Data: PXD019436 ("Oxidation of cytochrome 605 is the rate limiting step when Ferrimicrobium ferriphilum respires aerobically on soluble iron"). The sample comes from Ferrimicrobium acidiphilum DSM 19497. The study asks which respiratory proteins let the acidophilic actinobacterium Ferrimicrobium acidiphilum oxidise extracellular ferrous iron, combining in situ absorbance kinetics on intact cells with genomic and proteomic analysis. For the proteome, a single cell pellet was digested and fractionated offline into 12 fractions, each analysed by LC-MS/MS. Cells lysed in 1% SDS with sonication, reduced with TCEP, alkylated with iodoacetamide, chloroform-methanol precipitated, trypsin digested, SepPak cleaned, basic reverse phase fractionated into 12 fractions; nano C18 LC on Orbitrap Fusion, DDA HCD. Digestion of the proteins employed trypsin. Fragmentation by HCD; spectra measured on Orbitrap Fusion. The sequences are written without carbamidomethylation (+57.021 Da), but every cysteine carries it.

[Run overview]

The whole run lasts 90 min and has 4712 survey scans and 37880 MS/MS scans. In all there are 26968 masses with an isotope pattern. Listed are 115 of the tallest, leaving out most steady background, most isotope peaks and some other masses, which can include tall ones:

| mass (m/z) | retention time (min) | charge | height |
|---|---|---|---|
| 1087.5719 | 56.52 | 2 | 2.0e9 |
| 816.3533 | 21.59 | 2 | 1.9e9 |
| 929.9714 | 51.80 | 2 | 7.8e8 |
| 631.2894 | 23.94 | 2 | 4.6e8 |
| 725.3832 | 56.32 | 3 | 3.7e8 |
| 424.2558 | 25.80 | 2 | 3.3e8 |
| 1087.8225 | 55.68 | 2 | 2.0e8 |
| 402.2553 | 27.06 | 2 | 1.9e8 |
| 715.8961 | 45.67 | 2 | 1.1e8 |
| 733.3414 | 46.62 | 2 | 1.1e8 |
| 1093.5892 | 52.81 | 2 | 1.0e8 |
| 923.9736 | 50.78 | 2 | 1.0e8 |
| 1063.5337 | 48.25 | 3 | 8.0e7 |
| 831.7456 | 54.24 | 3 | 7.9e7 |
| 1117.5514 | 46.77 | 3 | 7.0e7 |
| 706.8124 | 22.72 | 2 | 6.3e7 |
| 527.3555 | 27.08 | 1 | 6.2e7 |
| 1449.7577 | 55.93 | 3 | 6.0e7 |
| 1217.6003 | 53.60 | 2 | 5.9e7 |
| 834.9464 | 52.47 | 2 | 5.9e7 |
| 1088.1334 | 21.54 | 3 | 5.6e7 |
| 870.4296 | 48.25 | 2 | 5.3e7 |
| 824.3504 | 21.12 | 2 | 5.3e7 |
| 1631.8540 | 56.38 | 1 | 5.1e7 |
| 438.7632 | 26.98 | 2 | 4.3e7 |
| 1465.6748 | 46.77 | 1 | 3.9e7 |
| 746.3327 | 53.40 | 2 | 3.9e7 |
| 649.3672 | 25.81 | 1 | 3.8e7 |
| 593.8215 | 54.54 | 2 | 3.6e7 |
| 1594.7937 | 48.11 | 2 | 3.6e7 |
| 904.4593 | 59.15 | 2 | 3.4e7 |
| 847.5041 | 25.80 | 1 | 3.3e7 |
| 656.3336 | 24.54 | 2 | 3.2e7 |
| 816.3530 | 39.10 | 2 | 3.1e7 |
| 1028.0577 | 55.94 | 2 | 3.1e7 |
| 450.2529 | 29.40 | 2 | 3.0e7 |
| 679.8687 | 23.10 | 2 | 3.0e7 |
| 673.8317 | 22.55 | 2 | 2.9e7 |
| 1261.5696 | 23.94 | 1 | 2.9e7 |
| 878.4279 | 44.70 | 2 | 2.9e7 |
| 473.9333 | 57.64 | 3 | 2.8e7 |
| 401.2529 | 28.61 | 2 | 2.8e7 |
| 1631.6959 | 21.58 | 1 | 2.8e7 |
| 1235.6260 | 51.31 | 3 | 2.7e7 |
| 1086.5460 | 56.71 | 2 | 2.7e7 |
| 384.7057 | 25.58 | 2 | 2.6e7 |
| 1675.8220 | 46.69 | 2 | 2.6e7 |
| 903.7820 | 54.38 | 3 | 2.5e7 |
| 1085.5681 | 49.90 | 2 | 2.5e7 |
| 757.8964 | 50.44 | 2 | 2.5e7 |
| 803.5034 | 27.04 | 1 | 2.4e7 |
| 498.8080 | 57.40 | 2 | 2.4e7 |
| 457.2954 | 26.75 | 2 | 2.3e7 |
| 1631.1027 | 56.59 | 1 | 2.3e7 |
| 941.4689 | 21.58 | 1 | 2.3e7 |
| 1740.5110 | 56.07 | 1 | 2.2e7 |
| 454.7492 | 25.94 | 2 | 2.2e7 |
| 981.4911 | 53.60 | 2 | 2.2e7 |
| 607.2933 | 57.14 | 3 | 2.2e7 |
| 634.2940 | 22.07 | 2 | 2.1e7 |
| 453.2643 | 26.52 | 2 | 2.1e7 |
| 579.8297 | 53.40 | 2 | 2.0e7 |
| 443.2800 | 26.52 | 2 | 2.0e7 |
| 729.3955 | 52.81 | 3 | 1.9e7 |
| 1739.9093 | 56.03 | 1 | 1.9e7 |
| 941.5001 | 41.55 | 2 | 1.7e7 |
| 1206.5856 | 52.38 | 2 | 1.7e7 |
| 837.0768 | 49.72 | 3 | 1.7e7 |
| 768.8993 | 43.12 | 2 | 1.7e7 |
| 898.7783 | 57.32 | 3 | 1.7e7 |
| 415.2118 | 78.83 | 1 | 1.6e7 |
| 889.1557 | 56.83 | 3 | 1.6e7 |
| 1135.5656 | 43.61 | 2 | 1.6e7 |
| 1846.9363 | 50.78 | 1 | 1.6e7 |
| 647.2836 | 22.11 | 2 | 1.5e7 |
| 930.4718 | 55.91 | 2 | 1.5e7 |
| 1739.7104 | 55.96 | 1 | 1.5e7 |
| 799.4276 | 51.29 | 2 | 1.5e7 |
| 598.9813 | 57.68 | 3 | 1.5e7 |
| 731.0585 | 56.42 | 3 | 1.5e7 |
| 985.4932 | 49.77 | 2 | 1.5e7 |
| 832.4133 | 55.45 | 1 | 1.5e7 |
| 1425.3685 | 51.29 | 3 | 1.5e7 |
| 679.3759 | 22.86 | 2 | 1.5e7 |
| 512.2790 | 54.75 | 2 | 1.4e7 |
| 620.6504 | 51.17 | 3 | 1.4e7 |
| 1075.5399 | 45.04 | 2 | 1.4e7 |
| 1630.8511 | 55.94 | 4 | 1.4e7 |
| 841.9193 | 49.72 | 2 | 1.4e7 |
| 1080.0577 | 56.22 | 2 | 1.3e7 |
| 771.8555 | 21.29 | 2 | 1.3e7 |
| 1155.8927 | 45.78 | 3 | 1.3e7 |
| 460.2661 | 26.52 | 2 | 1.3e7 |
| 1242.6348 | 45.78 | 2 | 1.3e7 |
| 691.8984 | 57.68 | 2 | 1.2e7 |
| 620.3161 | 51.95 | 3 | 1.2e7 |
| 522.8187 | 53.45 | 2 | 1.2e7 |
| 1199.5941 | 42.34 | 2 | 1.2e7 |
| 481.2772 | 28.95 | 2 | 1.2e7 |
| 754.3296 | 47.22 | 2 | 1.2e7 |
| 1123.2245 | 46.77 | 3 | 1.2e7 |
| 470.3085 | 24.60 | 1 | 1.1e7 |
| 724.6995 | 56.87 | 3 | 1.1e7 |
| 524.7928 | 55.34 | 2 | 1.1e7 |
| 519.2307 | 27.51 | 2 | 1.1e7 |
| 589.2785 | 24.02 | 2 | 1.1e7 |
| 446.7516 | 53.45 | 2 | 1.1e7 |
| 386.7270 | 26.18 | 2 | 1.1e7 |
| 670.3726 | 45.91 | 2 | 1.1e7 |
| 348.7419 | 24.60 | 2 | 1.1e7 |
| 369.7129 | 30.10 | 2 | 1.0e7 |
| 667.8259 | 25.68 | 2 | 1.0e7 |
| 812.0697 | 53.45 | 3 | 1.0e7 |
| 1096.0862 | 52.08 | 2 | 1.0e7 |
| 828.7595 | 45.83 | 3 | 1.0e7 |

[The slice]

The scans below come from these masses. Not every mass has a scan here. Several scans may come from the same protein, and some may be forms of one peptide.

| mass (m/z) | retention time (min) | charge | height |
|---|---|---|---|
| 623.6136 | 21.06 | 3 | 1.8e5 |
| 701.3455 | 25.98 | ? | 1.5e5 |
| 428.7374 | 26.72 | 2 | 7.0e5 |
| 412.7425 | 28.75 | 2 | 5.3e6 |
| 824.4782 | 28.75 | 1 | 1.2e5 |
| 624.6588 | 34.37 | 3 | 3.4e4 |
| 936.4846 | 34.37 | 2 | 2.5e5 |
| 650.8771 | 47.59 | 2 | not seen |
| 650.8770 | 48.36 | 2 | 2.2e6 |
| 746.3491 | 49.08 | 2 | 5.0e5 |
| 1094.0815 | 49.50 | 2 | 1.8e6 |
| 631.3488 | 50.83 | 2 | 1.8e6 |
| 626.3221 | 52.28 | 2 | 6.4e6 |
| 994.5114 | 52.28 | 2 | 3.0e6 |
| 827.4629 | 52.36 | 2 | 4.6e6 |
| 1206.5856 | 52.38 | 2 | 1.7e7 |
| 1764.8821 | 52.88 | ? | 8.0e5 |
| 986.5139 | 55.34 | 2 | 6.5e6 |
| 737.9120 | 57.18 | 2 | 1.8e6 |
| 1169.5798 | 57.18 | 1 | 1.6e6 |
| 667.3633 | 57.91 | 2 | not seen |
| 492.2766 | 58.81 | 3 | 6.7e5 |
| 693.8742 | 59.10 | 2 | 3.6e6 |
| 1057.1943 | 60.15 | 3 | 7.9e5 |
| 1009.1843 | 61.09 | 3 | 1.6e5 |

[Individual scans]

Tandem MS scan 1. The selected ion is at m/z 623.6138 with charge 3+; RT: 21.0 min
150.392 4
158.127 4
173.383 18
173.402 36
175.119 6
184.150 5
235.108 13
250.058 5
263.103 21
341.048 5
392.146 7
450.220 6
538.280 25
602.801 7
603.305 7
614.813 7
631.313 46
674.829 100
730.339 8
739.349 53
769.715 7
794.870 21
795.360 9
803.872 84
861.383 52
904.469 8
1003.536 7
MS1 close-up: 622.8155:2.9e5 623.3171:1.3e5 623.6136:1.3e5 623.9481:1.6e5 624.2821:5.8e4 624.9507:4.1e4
Peak labels:
175.12,y1 +R
538.28,y10^2
602.80,y11^2 +E
631.31,y12^2 +G
674.83,y13^2 +S
739.35,y14^2 +E
803.87,y15^2 +E
861.38,y16^2 +D
263.10,b2 +FD
392.15,b3 +E
730.34,y14-H2O^2
794.87,y15-H2O^2
795.36,y15-NH3^2
235.11,a2
603.31,y11^2 iso1
Possible peptides:
#1 FDEESGEGGTTAIDRER, probability 99%
Source protein: General stress protein 16O (yocK, A0A0D8FU18)

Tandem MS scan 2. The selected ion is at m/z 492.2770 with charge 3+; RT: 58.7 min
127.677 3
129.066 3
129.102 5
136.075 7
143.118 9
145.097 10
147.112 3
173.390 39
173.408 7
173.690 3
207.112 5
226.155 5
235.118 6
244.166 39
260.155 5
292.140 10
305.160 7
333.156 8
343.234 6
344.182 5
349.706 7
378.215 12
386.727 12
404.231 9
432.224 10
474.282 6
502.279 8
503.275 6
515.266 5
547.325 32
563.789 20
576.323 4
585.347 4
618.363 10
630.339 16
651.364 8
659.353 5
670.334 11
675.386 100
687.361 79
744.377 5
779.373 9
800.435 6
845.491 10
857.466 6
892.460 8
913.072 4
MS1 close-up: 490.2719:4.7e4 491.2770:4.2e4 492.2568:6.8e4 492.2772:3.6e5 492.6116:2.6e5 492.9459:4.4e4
Peak labels:
147.11,y1 +K
244.17,y2 +P
343.23,y3 +V
547.33,y5 +GF
618.36,y6 +A
675.39,y7 +G
845.49,y9 +GI
292.14,b3 +GPH
502.28,b5 +PI
630.34,b6 +Q
687.36,b7 +G
344.18,b7^2
800.44,b8 +I
857.47,b9 +G
129.10,y1-H2O
226.16,y2-H2O
670.33,b7-NH3
474.28,a5
129.07,internal GA
235.12,internal PH
333.16,internal GAGF
Possible peptides:
#1 GPHPIQGIGAGFVPK, probability 99%
Source protein: Cysteine synthase (cysK1, A0A0D8FRU4)

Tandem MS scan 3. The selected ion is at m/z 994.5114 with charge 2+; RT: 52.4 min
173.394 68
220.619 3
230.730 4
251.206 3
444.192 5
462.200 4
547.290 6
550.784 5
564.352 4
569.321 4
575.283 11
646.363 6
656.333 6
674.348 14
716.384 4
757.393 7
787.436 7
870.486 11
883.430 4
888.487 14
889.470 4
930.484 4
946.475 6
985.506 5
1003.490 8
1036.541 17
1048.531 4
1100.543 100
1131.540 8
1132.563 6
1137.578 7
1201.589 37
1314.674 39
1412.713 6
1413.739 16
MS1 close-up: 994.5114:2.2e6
Peak labels:
946.48,y10
1003.49,y11 +G
1100.54,y12 +P
1201.59,y13 +T
1314.67,y14 +L
1413.74,y15 +V
462.20,b5
575.28,b6 +L
674.35,b7 +V
787.44,b8 +L
888.49,b9 +T
1036.54,y12-CH4SO
444.19,b5-H2O
656.33,b7-H2O
547.29,a6
985.51,precursor-H2O^2
Possible peptides:
#1 AFGADLVLTPGPEGM(+15.99)GGAIAK, probability 90%
Source protein: Cysteine synthase (cysK1, A0A0D8FRU4)

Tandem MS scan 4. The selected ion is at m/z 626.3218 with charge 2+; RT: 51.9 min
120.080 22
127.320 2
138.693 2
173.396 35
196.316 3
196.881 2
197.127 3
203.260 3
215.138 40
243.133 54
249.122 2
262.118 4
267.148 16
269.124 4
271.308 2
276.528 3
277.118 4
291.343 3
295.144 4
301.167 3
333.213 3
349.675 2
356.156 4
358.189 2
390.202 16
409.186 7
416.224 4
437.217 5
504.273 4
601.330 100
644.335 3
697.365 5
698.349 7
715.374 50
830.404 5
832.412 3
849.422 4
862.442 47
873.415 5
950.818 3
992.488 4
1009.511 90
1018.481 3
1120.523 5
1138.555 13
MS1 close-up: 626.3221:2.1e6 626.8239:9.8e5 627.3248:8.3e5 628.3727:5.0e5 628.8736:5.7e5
Peak labels:
333.21,y3 +SVK
504.27,y5 +GN
601.33,y6 +P
301.17,y6^2
715.37,y7 +N
358.19,y7^2
862.44,y8 +F
1009.51,y9 +F
1138.56,y10 +E
243.13,b2 +LE
390.20,b3 +F
697.37,y7-H2O
698.35,y7-NH3
349.68,y7-NH3^2
992.49,y9-NH3
215.14,a2
249.12,internal EF-CO
262.12,internal FN
267.15,internal FF-CO
269.12,internal NPG
277.12,internal EF
295.14,internal FF
356.16,internal PGNS
409.19,internal FFN
120.08,immonium F
Possible peptides:
#1 LEFFNPGNSVK, probability 99%
Source protein: Cysteine synthase (cysK1, A0A0D8FRU4)

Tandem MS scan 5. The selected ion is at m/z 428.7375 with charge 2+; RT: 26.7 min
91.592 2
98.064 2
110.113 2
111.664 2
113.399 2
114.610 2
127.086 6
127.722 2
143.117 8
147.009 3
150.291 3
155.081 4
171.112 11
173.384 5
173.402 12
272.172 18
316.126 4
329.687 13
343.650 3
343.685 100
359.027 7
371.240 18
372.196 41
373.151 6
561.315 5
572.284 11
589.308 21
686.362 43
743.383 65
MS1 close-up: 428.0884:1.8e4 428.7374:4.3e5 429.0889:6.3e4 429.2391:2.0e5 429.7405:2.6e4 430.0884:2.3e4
Peak labels:
272.17,y2 +PR
371.24,y3 +V
589.31,y4 +W(+31.99)
686.36,y5 +P
343.69,y5^2
743.38,y6 +G
372.20,y6^2
171.11,b2 +LG
572.28,y4-NH3
143.12,a2
127.09,internal GP-CO
155.08,internal GP
316.13,internal PW(+31.99)
373.15,internal GPW(+31.99)
Possible peptides:
#1 LGPW(+31.99)VPR, probability 90%
Source protein: Leucine-binding protein domain-containing protein (FEAC_01550, A0A0D8FY18)

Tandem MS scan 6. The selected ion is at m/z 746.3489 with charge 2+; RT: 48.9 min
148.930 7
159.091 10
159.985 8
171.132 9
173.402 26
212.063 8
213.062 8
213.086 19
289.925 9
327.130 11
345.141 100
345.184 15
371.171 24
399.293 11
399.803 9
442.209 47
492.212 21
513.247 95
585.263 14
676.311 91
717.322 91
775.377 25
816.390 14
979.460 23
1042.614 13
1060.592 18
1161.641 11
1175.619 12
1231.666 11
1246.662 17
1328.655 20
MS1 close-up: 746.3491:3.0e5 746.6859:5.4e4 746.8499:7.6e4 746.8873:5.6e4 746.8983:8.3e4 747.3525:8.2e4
Peak labels: none made
Possible peptides: unassigned

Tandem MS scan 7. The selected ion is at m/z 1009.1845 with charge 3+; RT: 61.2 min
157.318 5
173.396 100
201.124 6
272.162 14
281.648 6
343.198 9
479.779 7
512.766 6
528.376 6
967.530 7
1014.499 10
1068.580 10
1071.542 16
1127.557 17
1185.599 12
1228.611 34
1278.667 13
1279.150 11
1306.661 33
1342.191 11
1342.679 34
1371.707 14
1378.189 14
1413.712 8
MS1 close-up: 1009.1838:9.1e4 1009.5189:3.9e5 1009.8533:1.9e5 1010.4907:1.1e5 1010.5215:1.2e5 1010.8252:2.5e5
Peak labels:
1371.71,y12
1014.50,y18^2
1228.61,y22^2
1306.66,y24^2 +GV
1342.19,y25^2 +A
201.12,b2 +SL
272.16,b3 +A
343.20,b4 +A
Possible peptides:
#1 SLAAAGVSDLLVDTGFHPDDLVNLEELSK, probability 90%
Source protein: Amidohydrolase (FEAC_09210, A0A0D8FWB9)

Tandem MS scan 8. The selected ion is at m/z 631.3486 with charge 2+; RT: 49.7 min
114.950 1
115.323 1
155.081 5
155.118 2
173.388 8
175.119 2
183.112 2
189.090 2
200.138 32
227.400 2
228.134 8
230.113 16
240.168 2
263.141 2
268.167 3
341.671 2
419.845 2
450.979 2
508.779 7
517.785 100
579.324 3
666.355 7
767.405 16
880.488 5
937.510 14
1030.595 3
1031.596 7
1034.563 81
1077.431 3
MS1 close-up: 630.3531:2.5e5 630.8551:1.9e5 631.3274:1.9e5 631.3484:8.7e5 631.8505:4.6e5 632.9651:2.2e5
Peak labels:
175.12,y1 +R
579.32,y4 +YIQ
666.36,y5 +S
767.41,y6 +T
880.49,y7 +L
937.51,y8 +G
1034.56,y9 +P
517.79,y9^2
228.13,b2 +NI
508.78,y9-H2O^2
200.14,a2
155.08,internal PG
268.17,internal IPG
Possible peptides:
#1 NIPGLTSYIQR, probability 99%
Source protein: Peptidase M20 dimerisation domain-containing protein (FEAC_27960, A0A0D8FQP2)

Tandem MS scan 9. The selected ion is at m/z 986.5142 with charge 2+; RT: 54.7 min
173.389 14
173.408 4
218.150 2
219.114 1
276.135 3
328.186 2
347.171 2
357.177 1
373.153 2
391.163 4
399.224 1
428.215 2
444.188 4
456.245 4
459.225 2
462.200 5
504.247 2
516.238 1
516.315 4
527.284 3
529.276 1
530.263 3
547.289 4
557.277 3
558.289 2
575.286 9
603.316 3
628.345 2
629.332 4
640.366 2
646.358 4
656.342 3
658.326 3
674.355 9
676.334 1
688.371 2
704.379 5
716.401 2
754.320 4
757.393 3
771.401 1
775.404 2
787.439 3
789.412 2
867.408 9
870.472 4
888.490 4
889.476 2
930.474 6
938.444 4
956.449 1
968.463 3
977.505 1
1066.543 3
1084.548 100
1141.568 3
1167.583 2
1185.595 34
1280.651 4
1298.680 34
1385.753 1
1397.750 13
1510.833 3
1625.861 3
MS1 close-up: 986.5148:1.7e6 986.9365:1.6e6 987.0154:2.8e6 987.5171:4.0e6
Against scan 3, this peptide measures about 15.99 Da lighter. The peaks in common include scan 3's b5, b6, b7, b8 and b9. Moved by the same mass: scan 3's y10 to 930.47, y12 to 1084.55, y13 to 1185.60, y14 to 1298.68, y15 to 1397.75.
Peak labels:
218.15,y2 +AK
516.32,y6
704.38,y8 +GM
930.47,y10 +PE
1084.55,y12 +PG
1185.60,y13 +T
1298.68,y14 +L
1397.75,y15 +V
1510.83,y16 +L
1625.86,y17 +D
219.11,b2 +AF
276.14,b3 +G
347.17,b4 +A
462.20,b5 +D
575.29,b6 +L
674.36,b7 +V
787.44,b8 +L
888.49,b9 +T
1066.54,y12-H2O
1167.58,y13-H2O
444.19,b5-H2O
557.28,b6-H2O
656.34,b7-H2O
870.47,b9-H2O
547.29,a6
646.36,a7
977.51,precursor-H2O^2
328.19,internal DLV
357.18,internal GADL
391.16,internal FGAD
399.22,internal ADLV
Possible peptides:
#1 AFGADLVLTPGPEGMGGAIAK, probability 99%
Source protein: Cysteine synthase (cysK1, A0A0D8FRU4)

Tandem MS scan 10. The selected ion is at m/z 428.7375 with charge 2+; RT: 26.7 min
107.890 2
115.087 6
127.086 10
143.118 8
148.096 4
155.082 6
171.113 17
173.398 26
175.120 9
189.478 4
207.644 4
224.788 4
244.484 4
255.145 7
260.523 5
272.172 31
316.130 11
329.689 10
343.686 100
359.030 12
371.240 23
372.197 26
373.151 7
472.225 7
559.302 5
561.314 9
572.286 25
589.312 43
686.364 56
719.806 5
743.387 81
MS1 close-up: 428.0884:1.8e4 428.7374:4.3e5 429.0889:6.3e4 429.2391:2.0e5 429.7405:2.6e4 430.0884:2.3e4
The same precursor as scan 5 and at about the same time. Recurring here: scan 5's b2, y2, y3, y4, y5, y5^2, y6 and y6^2.
Peak labels:
175.12,y1 +R
272.17,y2 +P
371.24,y3 +V
589.31,y4 +W(+31.99)
686.36,y5 +P
343.69,y5^2
743.39,y6 +G
372.20,y6^2
171.11,b2 +LG
255.15,y2-NH3
572.29,y4-NH3
143.12,a2
127.09,internal GP-CO
155.08,internal GP
316.13,internal PW(+31.99)
373.15,internal GPW(+31.99)
Possible peptides:
#1 LGPW(+31.99)VPR, probability 90%
Source protein: Leucine-binding protein domain-containing protein (FEAC_01550, A0A0D8FY18)

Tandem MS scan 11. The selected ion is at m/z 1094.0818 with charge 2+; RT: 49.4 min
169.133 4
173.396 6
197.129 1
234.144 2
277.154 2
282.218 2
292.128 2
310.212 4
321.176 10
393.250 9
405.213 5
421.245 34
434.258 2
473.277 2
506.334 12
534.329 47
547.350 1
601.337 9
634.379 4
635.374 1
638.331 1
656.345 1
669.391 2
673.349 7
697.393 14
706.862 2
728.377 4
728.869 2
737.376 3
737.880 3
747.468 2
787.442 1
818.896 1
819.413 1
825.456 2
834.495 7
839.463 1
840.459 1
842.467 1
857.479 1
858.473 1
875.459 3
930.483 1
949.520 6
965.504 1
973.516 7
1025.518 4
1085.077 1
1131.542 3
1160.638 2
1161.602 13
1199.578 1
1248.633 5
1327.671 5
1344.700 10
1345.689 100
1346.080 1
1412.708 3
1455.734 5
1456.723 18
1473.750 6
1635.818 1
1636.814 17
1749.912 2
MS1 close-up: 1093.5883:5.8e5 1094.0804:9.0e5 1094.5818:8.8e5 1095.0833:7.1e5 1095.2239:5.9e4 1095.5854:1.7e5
Peak labels: none made
Possible peptides: not identified
Part of the spectrum fits: QLPVIYQPSPDNSISLISSK (2+, m/z 1093.59): y2 234.14, y3 321.18, y4 434.26, y6 634.38, y8 834.50, y13 1344.70, y15 1635.82

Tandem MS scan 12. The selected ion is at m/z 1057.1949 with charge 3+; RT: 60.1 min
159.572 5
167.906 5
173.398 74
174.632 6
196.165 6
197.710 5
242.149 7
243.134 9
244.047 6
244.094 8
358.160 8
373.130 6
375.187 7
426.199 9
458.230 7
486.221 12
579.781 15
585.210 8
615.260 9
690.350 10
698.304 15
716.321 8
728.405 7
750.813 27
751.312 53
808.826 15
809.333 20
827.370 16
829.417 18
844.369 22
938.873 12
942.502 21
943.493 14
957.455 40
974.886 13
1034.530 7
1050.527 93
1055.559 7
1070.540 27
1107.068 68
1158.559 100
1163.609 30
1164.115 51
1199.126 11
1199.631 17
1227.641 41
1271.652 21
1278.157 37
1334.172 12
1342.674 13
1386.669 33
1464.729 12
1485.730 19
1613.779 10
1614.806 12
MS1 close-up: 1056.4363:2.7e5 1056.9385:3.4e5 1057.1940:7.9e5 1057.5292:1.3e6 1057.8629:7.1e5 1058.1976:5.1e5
Peak labels:
690.35,y6
1158.56,y10
579.78,y10^2
1271.65,y11 +I
1386.67,y12 +D
1485.73,y13 +V
1613.78,y14 +Q
1050.53,y18^2
1107.07,y19^2 +L
1163.61,y20^2 +I
1199.13,y21^2 +A
1227.64,y22^2 +G
1278.16,y23^2 +T
1342.67,y24^2 +E
243.13,b2 +IE
358.16,b3 +D
486.22,b4 +Q
615.26,b5 +E
716.32,b6 +T
844.37,b8 +GA
957.46,b9 +I
1070.54,b10 +L
458.23,y4-NH3
1334.17,y24-NH3^2
698.30,b6-H2O
242.15,internal LQ
244.09,internal DQ
1164.12,y20^2 iso1
1199.63,y21^2 iso1
Possible peptides:
#1 IEDQETGAILPEFLQVDIPSFHSQQAEK, probability 99%
Source protein: Peptidase M20 dimerisation domain-containing protein (FEAC_27960, A0A0D8FQP2)

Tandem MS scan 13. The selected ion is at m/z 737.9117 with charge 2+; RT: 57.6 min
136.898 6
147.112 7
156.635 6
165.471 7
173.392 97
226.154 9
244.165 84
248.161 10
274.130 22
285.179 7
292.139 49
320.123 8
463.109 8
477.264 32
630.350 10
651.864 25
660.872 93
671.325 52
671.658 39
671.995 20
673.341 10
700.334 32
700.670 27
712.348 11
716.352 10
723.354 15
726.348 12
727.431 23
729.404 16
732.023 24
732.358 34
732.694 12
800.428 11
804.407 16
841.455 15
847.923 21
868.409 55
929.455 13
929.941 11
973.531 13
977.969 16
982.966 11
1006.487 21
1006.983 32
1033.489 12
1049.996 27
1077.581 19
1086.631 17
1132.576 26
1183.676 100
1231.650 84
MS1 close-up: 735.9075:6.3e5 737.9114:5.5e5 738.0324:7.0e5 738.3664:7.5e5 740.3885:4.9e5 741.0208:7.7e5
Same neutral mass as scan 2, in a different charge state. The peaks in common include that scan's b3, b8, y1 and y2.
Peak labels:
147.11,y1 +K
244.17,y2 +P
973.53,y10
1086.63,y11 +I
1183.68,y12 +P
660.87,y13^2 +H
292.14,b3 +GPH
800.43,b8
1132.58,b12
1231.65,b13 +V
226.15,y2-H2O
274.13,b3-H2O
729.40,precursor-NH3^2
Possible peptides:
#1 GPHPIQGIGAGFVPK, probability 99%
Source protein: Cysteine synthase (cysK1, A0A0D8FRU4)

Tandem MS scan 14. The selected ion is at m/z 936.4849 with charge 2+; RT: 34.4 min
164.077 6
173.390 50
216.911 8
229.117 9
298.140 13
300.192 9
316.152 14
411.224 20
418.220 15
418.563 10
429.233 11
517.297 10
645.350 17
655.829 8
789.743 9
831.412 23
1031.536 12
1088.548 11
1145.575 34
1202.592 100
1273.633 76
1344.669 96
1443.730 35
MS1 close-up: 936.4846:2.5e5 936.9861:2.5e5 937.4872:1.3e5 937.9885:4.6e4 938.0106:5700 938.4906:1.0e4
Peak labels:
418.22,y3 +WGR
517.30,y4 +V
645.35,y6 +GA
831.41,y8 +GE
1031.54,y10 +SL
1088.55,y11 +G
1145.58,y12 +G
1202.59,y13 +G
1273.63,y14 +A
1344.67,y15 +A
1443.73,y16 +V
229.12,b2 +VE
316.15,b3 +S
429.23,b4 +I
298.14,b3-H2O
411.22,b4-H2O
300.19,internal SIV
Possible peptides:
#1 VESIVAAGGGSLGEGAVWGR, probability 99%
Source protein: Small ribosomal subunit protein bS6 (rpsF, A0A0D8FV68)

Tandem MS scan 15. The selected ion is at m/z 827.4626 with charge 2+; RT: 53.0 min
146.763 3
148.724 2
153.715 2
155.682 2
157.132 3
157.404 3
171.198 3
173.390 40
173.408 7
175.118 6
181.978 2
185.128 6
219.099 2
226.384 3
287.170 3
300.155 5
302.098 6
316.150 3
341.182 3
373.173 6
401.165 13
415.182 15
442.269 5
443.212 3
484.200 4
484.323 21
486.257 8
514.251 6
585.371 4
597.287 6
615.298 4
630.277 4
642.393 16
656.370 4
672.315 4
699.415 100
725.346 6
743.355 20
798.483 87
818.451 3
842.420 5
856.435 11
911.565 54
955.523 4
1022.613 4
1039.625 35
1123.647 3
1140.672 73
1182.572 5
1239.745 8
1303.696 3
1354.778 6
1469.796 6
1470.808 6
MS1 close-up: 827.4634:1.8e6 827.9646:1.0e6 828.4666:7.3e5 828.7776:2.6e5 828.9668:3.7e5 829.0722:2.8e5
Peak labels:
175.12,y1 +R
484.32,y4 +PLV
585.37,y5 +T
642.39,y6 +G
699.42,y7 +G
798.48,y8 +V
911.57,y9 +L
1039.63,y10 +Q
1140.67,y11 +T
1239.75,y12 +V
1354.78,y13 +D
1469.80,y14 +D
185.13,b2 +IA
300.16,b3 +D
415.18,b4 +D
514.25,b5 +V
615.30,b6 +T
743.36,b7 +Q
856.44,b8 +L
1123.65,y11-NH3
597.29,b6-H2O
725.35,b7-H2O
157.13,a2
486.26,a5
818.45,precursor-H2O^2
302.10,internal ADD
316.15,internal DVT
401.17,internal ADDV
442.27,internal VTQL
1470.81,y14 iso1
Possible peptides:
#1 IADDVTQLVGGTPLVR, probability 99%
Source protein: Cysteine synthase (cysK1, A0A0D8FRU4)

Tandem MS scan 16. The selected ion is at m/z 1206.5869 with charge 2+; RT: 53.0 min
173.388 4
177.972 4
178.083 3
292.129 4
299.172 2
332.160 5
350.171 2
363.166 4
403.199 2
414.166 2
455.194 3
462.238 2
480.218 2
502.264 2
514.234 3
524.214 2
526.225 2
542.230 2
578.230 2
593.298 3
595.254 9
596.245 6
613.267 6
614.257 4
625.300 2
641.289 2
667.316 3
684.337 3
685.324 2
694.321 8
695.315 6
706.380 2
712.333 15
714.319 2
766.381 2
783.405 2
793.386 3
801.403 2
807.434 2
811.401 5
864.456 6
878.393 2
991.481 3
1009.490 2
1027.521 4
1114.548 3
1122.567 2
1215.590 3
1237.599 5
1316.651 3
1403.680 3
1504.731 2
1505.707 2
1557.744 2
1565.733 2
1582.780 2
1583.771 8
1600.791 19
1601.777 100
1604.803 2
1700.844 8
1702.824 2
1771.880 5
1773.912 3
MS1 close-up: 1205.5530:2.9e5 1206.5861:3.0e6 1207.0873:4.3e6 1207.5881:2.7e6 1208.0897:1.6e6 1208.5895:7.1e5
Peak labels: none made
Possible peptides: not identified

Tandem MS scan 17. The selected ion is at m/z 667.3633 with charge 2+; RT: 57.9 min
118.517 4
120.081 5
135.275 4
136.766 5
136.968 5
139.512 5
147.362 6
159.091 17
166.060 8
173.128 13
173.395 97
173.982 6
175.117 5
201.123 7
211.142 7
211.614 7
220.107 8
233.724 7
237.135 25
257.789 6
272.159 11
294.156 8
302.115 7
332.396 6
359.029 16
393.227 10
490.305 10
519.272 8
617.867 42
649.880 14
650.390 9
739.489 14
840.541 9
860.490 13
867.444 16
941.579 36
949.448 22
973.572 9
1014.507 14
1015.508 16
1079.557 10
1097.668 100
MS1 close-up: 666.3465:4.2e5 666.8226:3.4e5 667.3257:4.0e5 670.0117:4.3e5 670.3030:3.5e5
Peak labels:
490.31,y4
860.49,y7 +LEQ
973.57,y8 +L
201.12,b2 +SI
173.13,a2
120.08,immonium F
Possible peptides:
#1 SICLLEQPFVK, probability 70%
#2 something unlisted, probability 30%
Source protein: Elongation factor Ts (tsf, A0A0D8FVW0), if the peptide is right
Probably co-isolated: VHGVTTPVIVGVR (2+, m/z 667.40): y1 175.12, b2 237.14, b3 294.16, b4 393.23, y9 941.58, y11 1097.67

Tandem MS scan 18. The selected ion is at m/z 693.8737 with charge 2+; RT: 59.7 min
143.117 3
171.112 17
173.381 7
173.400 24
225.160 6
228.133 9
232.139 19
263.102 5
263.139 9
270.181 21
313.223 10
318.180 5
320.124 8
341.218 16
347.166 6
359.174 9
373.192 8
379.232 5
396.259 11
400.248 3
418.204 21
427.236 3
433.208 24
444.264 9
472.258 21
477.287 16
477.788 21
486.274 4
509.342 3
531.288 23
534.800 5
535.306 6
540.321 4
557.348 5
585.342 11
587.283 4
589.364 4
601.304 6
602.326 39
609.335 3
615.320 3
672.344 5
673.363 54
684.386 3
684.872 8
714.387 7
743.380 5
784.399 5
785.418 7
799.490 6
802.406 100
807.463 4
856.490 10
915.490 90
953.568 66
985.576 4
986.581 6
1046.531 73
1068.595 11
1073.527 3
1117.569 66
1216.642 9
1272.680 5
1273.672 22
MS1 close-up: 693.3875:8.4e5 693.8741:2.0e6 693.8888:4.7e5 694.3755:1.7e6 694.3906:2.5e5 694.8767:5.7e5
Peak labels:
232.14,y2 +GR
347.17,y3 +D
418.20,y4 +A
531.29,y5 +I
602.33,y6 +A
673.36,y7 +A
802.41,y8 +E
915.49,y9 +L
1046.53,y10 +M
1117.57,y11 +A
1216.64,y12 +V
171.11,b2 +IG
270.18,b3 +V
341.22,b4 +A
472.26,b5 +M
585.34,b6 +L
714.39,b7 +E
785.42,b8 +A
784.40,y8-H2O
143.12,a2
313.22,a4
444.26,a5
557.35,a6
684.87,precursor-H2O^2
228.13,internal GVA
359.17,internal GVAM
Possible peptides:
#1 IGVAMLEAAIADGR, probability 99%
Source protein: Cysteine synthase (cysK1, A0A0D8FRU4)

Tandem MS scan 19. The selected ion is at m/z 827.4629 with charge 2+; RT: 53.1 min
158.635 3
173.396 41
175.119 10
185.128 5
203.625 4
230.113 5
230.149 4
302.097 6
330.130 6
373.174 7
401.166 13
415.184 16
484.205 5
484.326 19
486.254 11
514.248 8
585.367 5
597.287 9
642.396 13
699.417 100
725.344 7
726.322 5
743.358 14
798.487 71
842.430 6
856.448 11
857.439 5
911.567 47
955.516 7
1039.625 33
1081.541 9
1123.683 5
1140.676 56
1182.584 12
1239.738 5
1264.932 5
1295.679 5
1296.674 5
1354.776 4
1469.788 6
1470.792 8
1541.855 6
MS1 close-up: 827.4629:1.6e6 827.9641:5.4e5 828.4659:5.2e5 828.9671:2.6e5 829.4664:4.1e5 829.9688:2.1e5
Same precursor as scan 15 and at about the same time. The peaks in common include that scan's y7, y8, y9, y10, y11, y12, y13 and y14.
Peak labels:
175.12,y1 +R
484.33,y4 +PLV
585.37,y5 +T
642.40,y6 +G
699.42,y7 +G
798.49,y8 +V
911.57,y9 +L
1039.63,y10 +Q
1140.68,y11 +T
1239.74,y12 +V
1354.78,y13 +D
1469.79,y14 +D
185.13,b2 +IA
415.18,b4 +DD
514.25,b5 +V
743.36,b7 +TQ
856.45,b8 +L
955.52,b9 +V
597.29,b6-H2O
725.34,b7-H2O
726.32,b7-NH3
486.25,a5
230.11,internal TQ
302.10,internal ADD
330.13,internal DDV
401.17,internal ADDV
1470.79,y14 iso1
Possible peptides:
#1 IADDVTQLVGGTPLVR, probability 99%
Source protein: Cysteine synthase (cysK1, A0A0D8FRU4)

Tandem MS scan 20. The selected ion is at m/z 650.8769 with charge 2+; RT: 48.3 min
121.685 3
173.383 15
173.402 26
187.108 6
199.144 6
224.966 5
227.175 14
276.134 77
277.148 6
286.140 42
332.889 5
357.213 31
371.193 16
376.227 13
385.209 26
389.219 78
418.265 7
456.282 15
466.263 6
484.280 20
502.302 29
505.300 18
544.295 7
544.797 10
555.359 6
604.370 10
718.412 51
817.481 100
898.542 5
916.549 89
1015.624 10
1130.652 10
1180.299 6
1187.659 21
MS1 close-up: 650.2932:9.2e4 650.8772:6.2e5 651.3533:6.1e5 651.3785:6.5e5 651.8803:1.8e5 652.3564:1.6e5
Peak labels:
418.27,y4
505.30,y5 +S
604.37,y6 +V
718.41,y7 +N
817.48,y8 +V
916.55,y9 +V
1015.62,y10 +V
1130.65,y11 +D
1187.66,y12 +G
286.14,b3 +LGD
385.21,b4 +V
484.28,b5 +V
898.54,y9-H2O
466.26,b5-H2O
357.21,a4
456.28,a5
187.11,internal VS
199.14,internal VV
371.19,internal GDVV
Possible peptides:
#1 LGDVVVNVSGLTK, probability 99%
Source protein: Energy-dependent translational throttle protein EttA (ettA, A0A0D8FU70)

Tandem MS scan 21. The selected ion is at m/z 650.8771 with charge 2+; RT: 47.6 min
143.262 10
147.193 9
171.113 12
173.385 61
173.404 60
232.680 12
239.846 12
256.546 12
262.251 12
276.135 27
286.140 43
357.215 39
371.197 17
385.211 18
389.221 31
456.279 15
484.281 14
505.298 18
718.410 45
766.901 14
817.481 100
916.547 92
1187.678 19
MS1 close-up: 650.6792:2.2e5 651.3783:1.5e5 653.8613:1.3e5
Same precursor as scan 20. The peaks in common include scan 20's b3, b4, b5, y5, y7, y8, y9 and y12.
Peak labels:
505.30,y5
718.41,y7 +NV
817.48,y8 +V
916.55,y9 +V
1187.68,y12 +GDV
171.11,b2 +LG
286.14,b3 +D
385.21,b4 +V
484.28,b5 +V
357.22,a4
456.28,a5
Possible peptides:
#1 LGDVVVNVSGLTK, probability 99%
Source protein: Energy-dependent translational throttle protein EttA (ettA, A0A0D8FU70)

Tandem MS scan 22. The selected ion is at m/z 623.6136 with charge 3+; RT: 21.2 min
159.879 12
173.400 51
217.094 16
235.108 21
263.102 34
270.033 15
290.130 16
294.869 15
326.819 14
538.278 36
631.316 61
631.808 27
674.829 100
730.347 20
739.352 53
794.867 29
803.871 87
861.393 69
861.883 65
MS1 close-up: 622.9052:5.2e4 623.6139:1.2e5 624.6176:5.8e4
The same precursor as scan 1 and at about the same time. Recurring here: that scan's b2, y10^2, y12^2, y13^2, y14^2, y15^2 and y16^2.
Peak labels:
538.28,y10^2
631.32,y12^2 +GE
674.83,y13^2 +S
739.35,y14^2 +E
803.87,y15^2 +E
861.39,y16^2 +D
263.10,b2 +FD
730.35,y14-H2O^2
794.87,y15-H2O^2
235.11,a2
Possible peptides:
#1 FDEESGEGGTTAIDRER, probability 90%
Source protein: General stress protein 16O (yocK, A0A0D8FU18)

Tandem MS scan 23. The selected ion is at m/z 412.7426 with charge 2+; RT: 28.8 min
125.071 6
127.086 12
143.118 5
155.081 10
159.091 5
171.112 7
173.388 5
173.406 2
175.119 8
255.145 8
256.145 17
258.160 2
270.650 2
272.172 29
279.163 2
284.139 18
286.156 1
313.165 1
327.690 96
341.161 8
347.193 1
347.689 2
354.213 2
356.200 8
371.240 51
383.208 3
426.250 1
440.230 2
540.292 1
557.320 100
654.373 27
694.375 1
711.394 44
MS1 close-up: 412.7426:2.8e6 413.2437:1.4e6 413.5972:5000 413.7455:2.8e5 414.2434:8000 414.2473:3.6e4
Relative to scan 5, the neutral mass is about 31.99 Da lighter. Recurring here: that scan's b2, y2 and y3. Moved by the same mass, divided by the ion's charge: scan 5's y4 to 557.32, y5 to 654.37, y5^2 to 327.69, y6 to 711.39, y6^2 to 356.20.
Peak labels:
175.12,y1 +R
272.17,y2 +P
371.24,y3 +V
557.32,y4 +W
279.16,y4^2
654.37,y5 +P
327.69,y5^2
711.39,y6 +G
356.20,y6^2
171.11,b2 +LG
255.15,y2-NH3
354.21,y3-NH3
540.29,y4-NH3
270.65,y4-NH3^2
347.69,y6-NH3^2
143.12,a2
127.09,internal GP-CO
155.08,internal GP
256.15,internal PW-CO
258.16,internal WV-CO
284.14,internal PW
286.16,internal WV
341.16,internal GPW
383.21,internal PWV
440.23,internal GPWV
159.09,immonium W
Possible peptides:
#1 LGPWVPR, probability 99%
Source protein: Leucine-binding protein domain-containing protein (FEAC_01550, A0A0D8FY18)

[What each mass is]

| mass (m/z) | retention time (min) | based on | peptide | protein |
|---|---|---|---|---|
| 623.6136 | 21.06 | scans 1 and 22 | FDEESGEGGTTAIDRER | yocK |
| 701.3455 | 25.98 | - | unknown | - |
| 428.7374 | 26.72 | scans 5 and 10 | LGPW(+31.99)VPR | Leucine-binding protein domain-containing protein (A0A0D8FY18) |
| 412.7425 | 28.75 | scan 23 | LGPWVPR | Leucine-binding protein domain-containing protein (A0A0D8FY18) |
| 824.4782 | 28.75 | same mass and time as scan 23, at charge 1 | LGPWVPR | Leucine-binding protein domain-containing protein (A0A0D8FY18) |
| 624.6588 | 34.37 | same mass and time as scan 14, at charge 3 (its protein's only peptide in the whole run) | VESIVAAGGGSLGEGAVWGR | rpsF (rests on one peptide) |
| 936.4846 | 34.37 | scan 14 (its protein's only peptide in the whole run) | VESIVAAGGGSLGEGAVWGR | rpsF (rests on one peptide) |
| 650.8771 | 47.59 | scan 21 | LGDVVVNVSGLTK | ettA |
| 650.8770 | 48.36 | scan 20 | LGDVVVNVSGLTK | ettA |
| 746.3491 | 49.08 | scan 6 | unknown | - |
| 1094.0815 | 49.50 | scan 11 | unknown | - |
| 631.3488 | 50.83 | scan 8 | NIPGLTSYIQR | Peptidase M20 dimerisation domain-containing protein (A0A0D8FQP2) |
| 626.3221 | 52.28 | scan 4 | LEFFNPGNSVK | cysK1 |
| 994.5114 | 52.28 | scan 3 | AFGADLVLTPGPEGM(+15.99)GGAIAK | cysK1 |
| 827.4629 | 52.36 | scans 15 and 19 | IADDVTQLVGGTPLVR | cysK1 |
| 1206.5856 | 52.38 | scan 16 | unknown | - |
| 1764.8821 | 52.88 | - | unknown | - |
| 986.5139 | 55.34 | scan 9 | AFGADLVLTPGPEGMGGAIAK | cysK1 |
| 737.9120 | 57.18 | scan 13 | GPHPIQGIGAGFVPK | cysK1 |
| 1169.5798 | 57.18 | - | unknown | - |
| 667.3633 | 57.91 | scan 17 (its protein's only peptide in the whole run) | SICLLEQPFVK (uncertain) | tsf, if the peptide is right (rests on one peptide) |
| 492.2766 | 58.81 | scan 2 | GPHPIQGIGAGFVPK | cysK1 |
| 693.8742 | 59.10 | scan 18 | IGVAMLEAAIADGR | cysK1 |
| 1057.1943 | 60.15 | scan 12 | IEDQETGAILPEFLQVDIPSFHSQQAEK | Peptidase M20 dimerisation domain-containing protein (A0A0D8FQP2) |
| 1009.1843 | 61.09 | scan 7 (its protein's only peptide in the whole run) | SLAAAGVSDLLVDTGFHPDDLVNLEELSK | Amidohydrolase (A0A0D8FWB9) (rests on one peptide) |

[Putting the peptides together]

- Scans 2, 3, 4, 9, 13, 15, 18 and 19: 5 peptides of Cysteine synthase (cysK1, A0A0D8FRU4). These scans cover residues 3-18, 34-44, 47-60, 108-128 and 216-230 of its 310 residues.
- Scans 8 and 12: 2 peptides of Peptidase M20 dimerisation domain-containing protein (FEAC_27960, A0A0D8FQP2). These scans cover residues 58-68 and 245-272 of its 468 residues.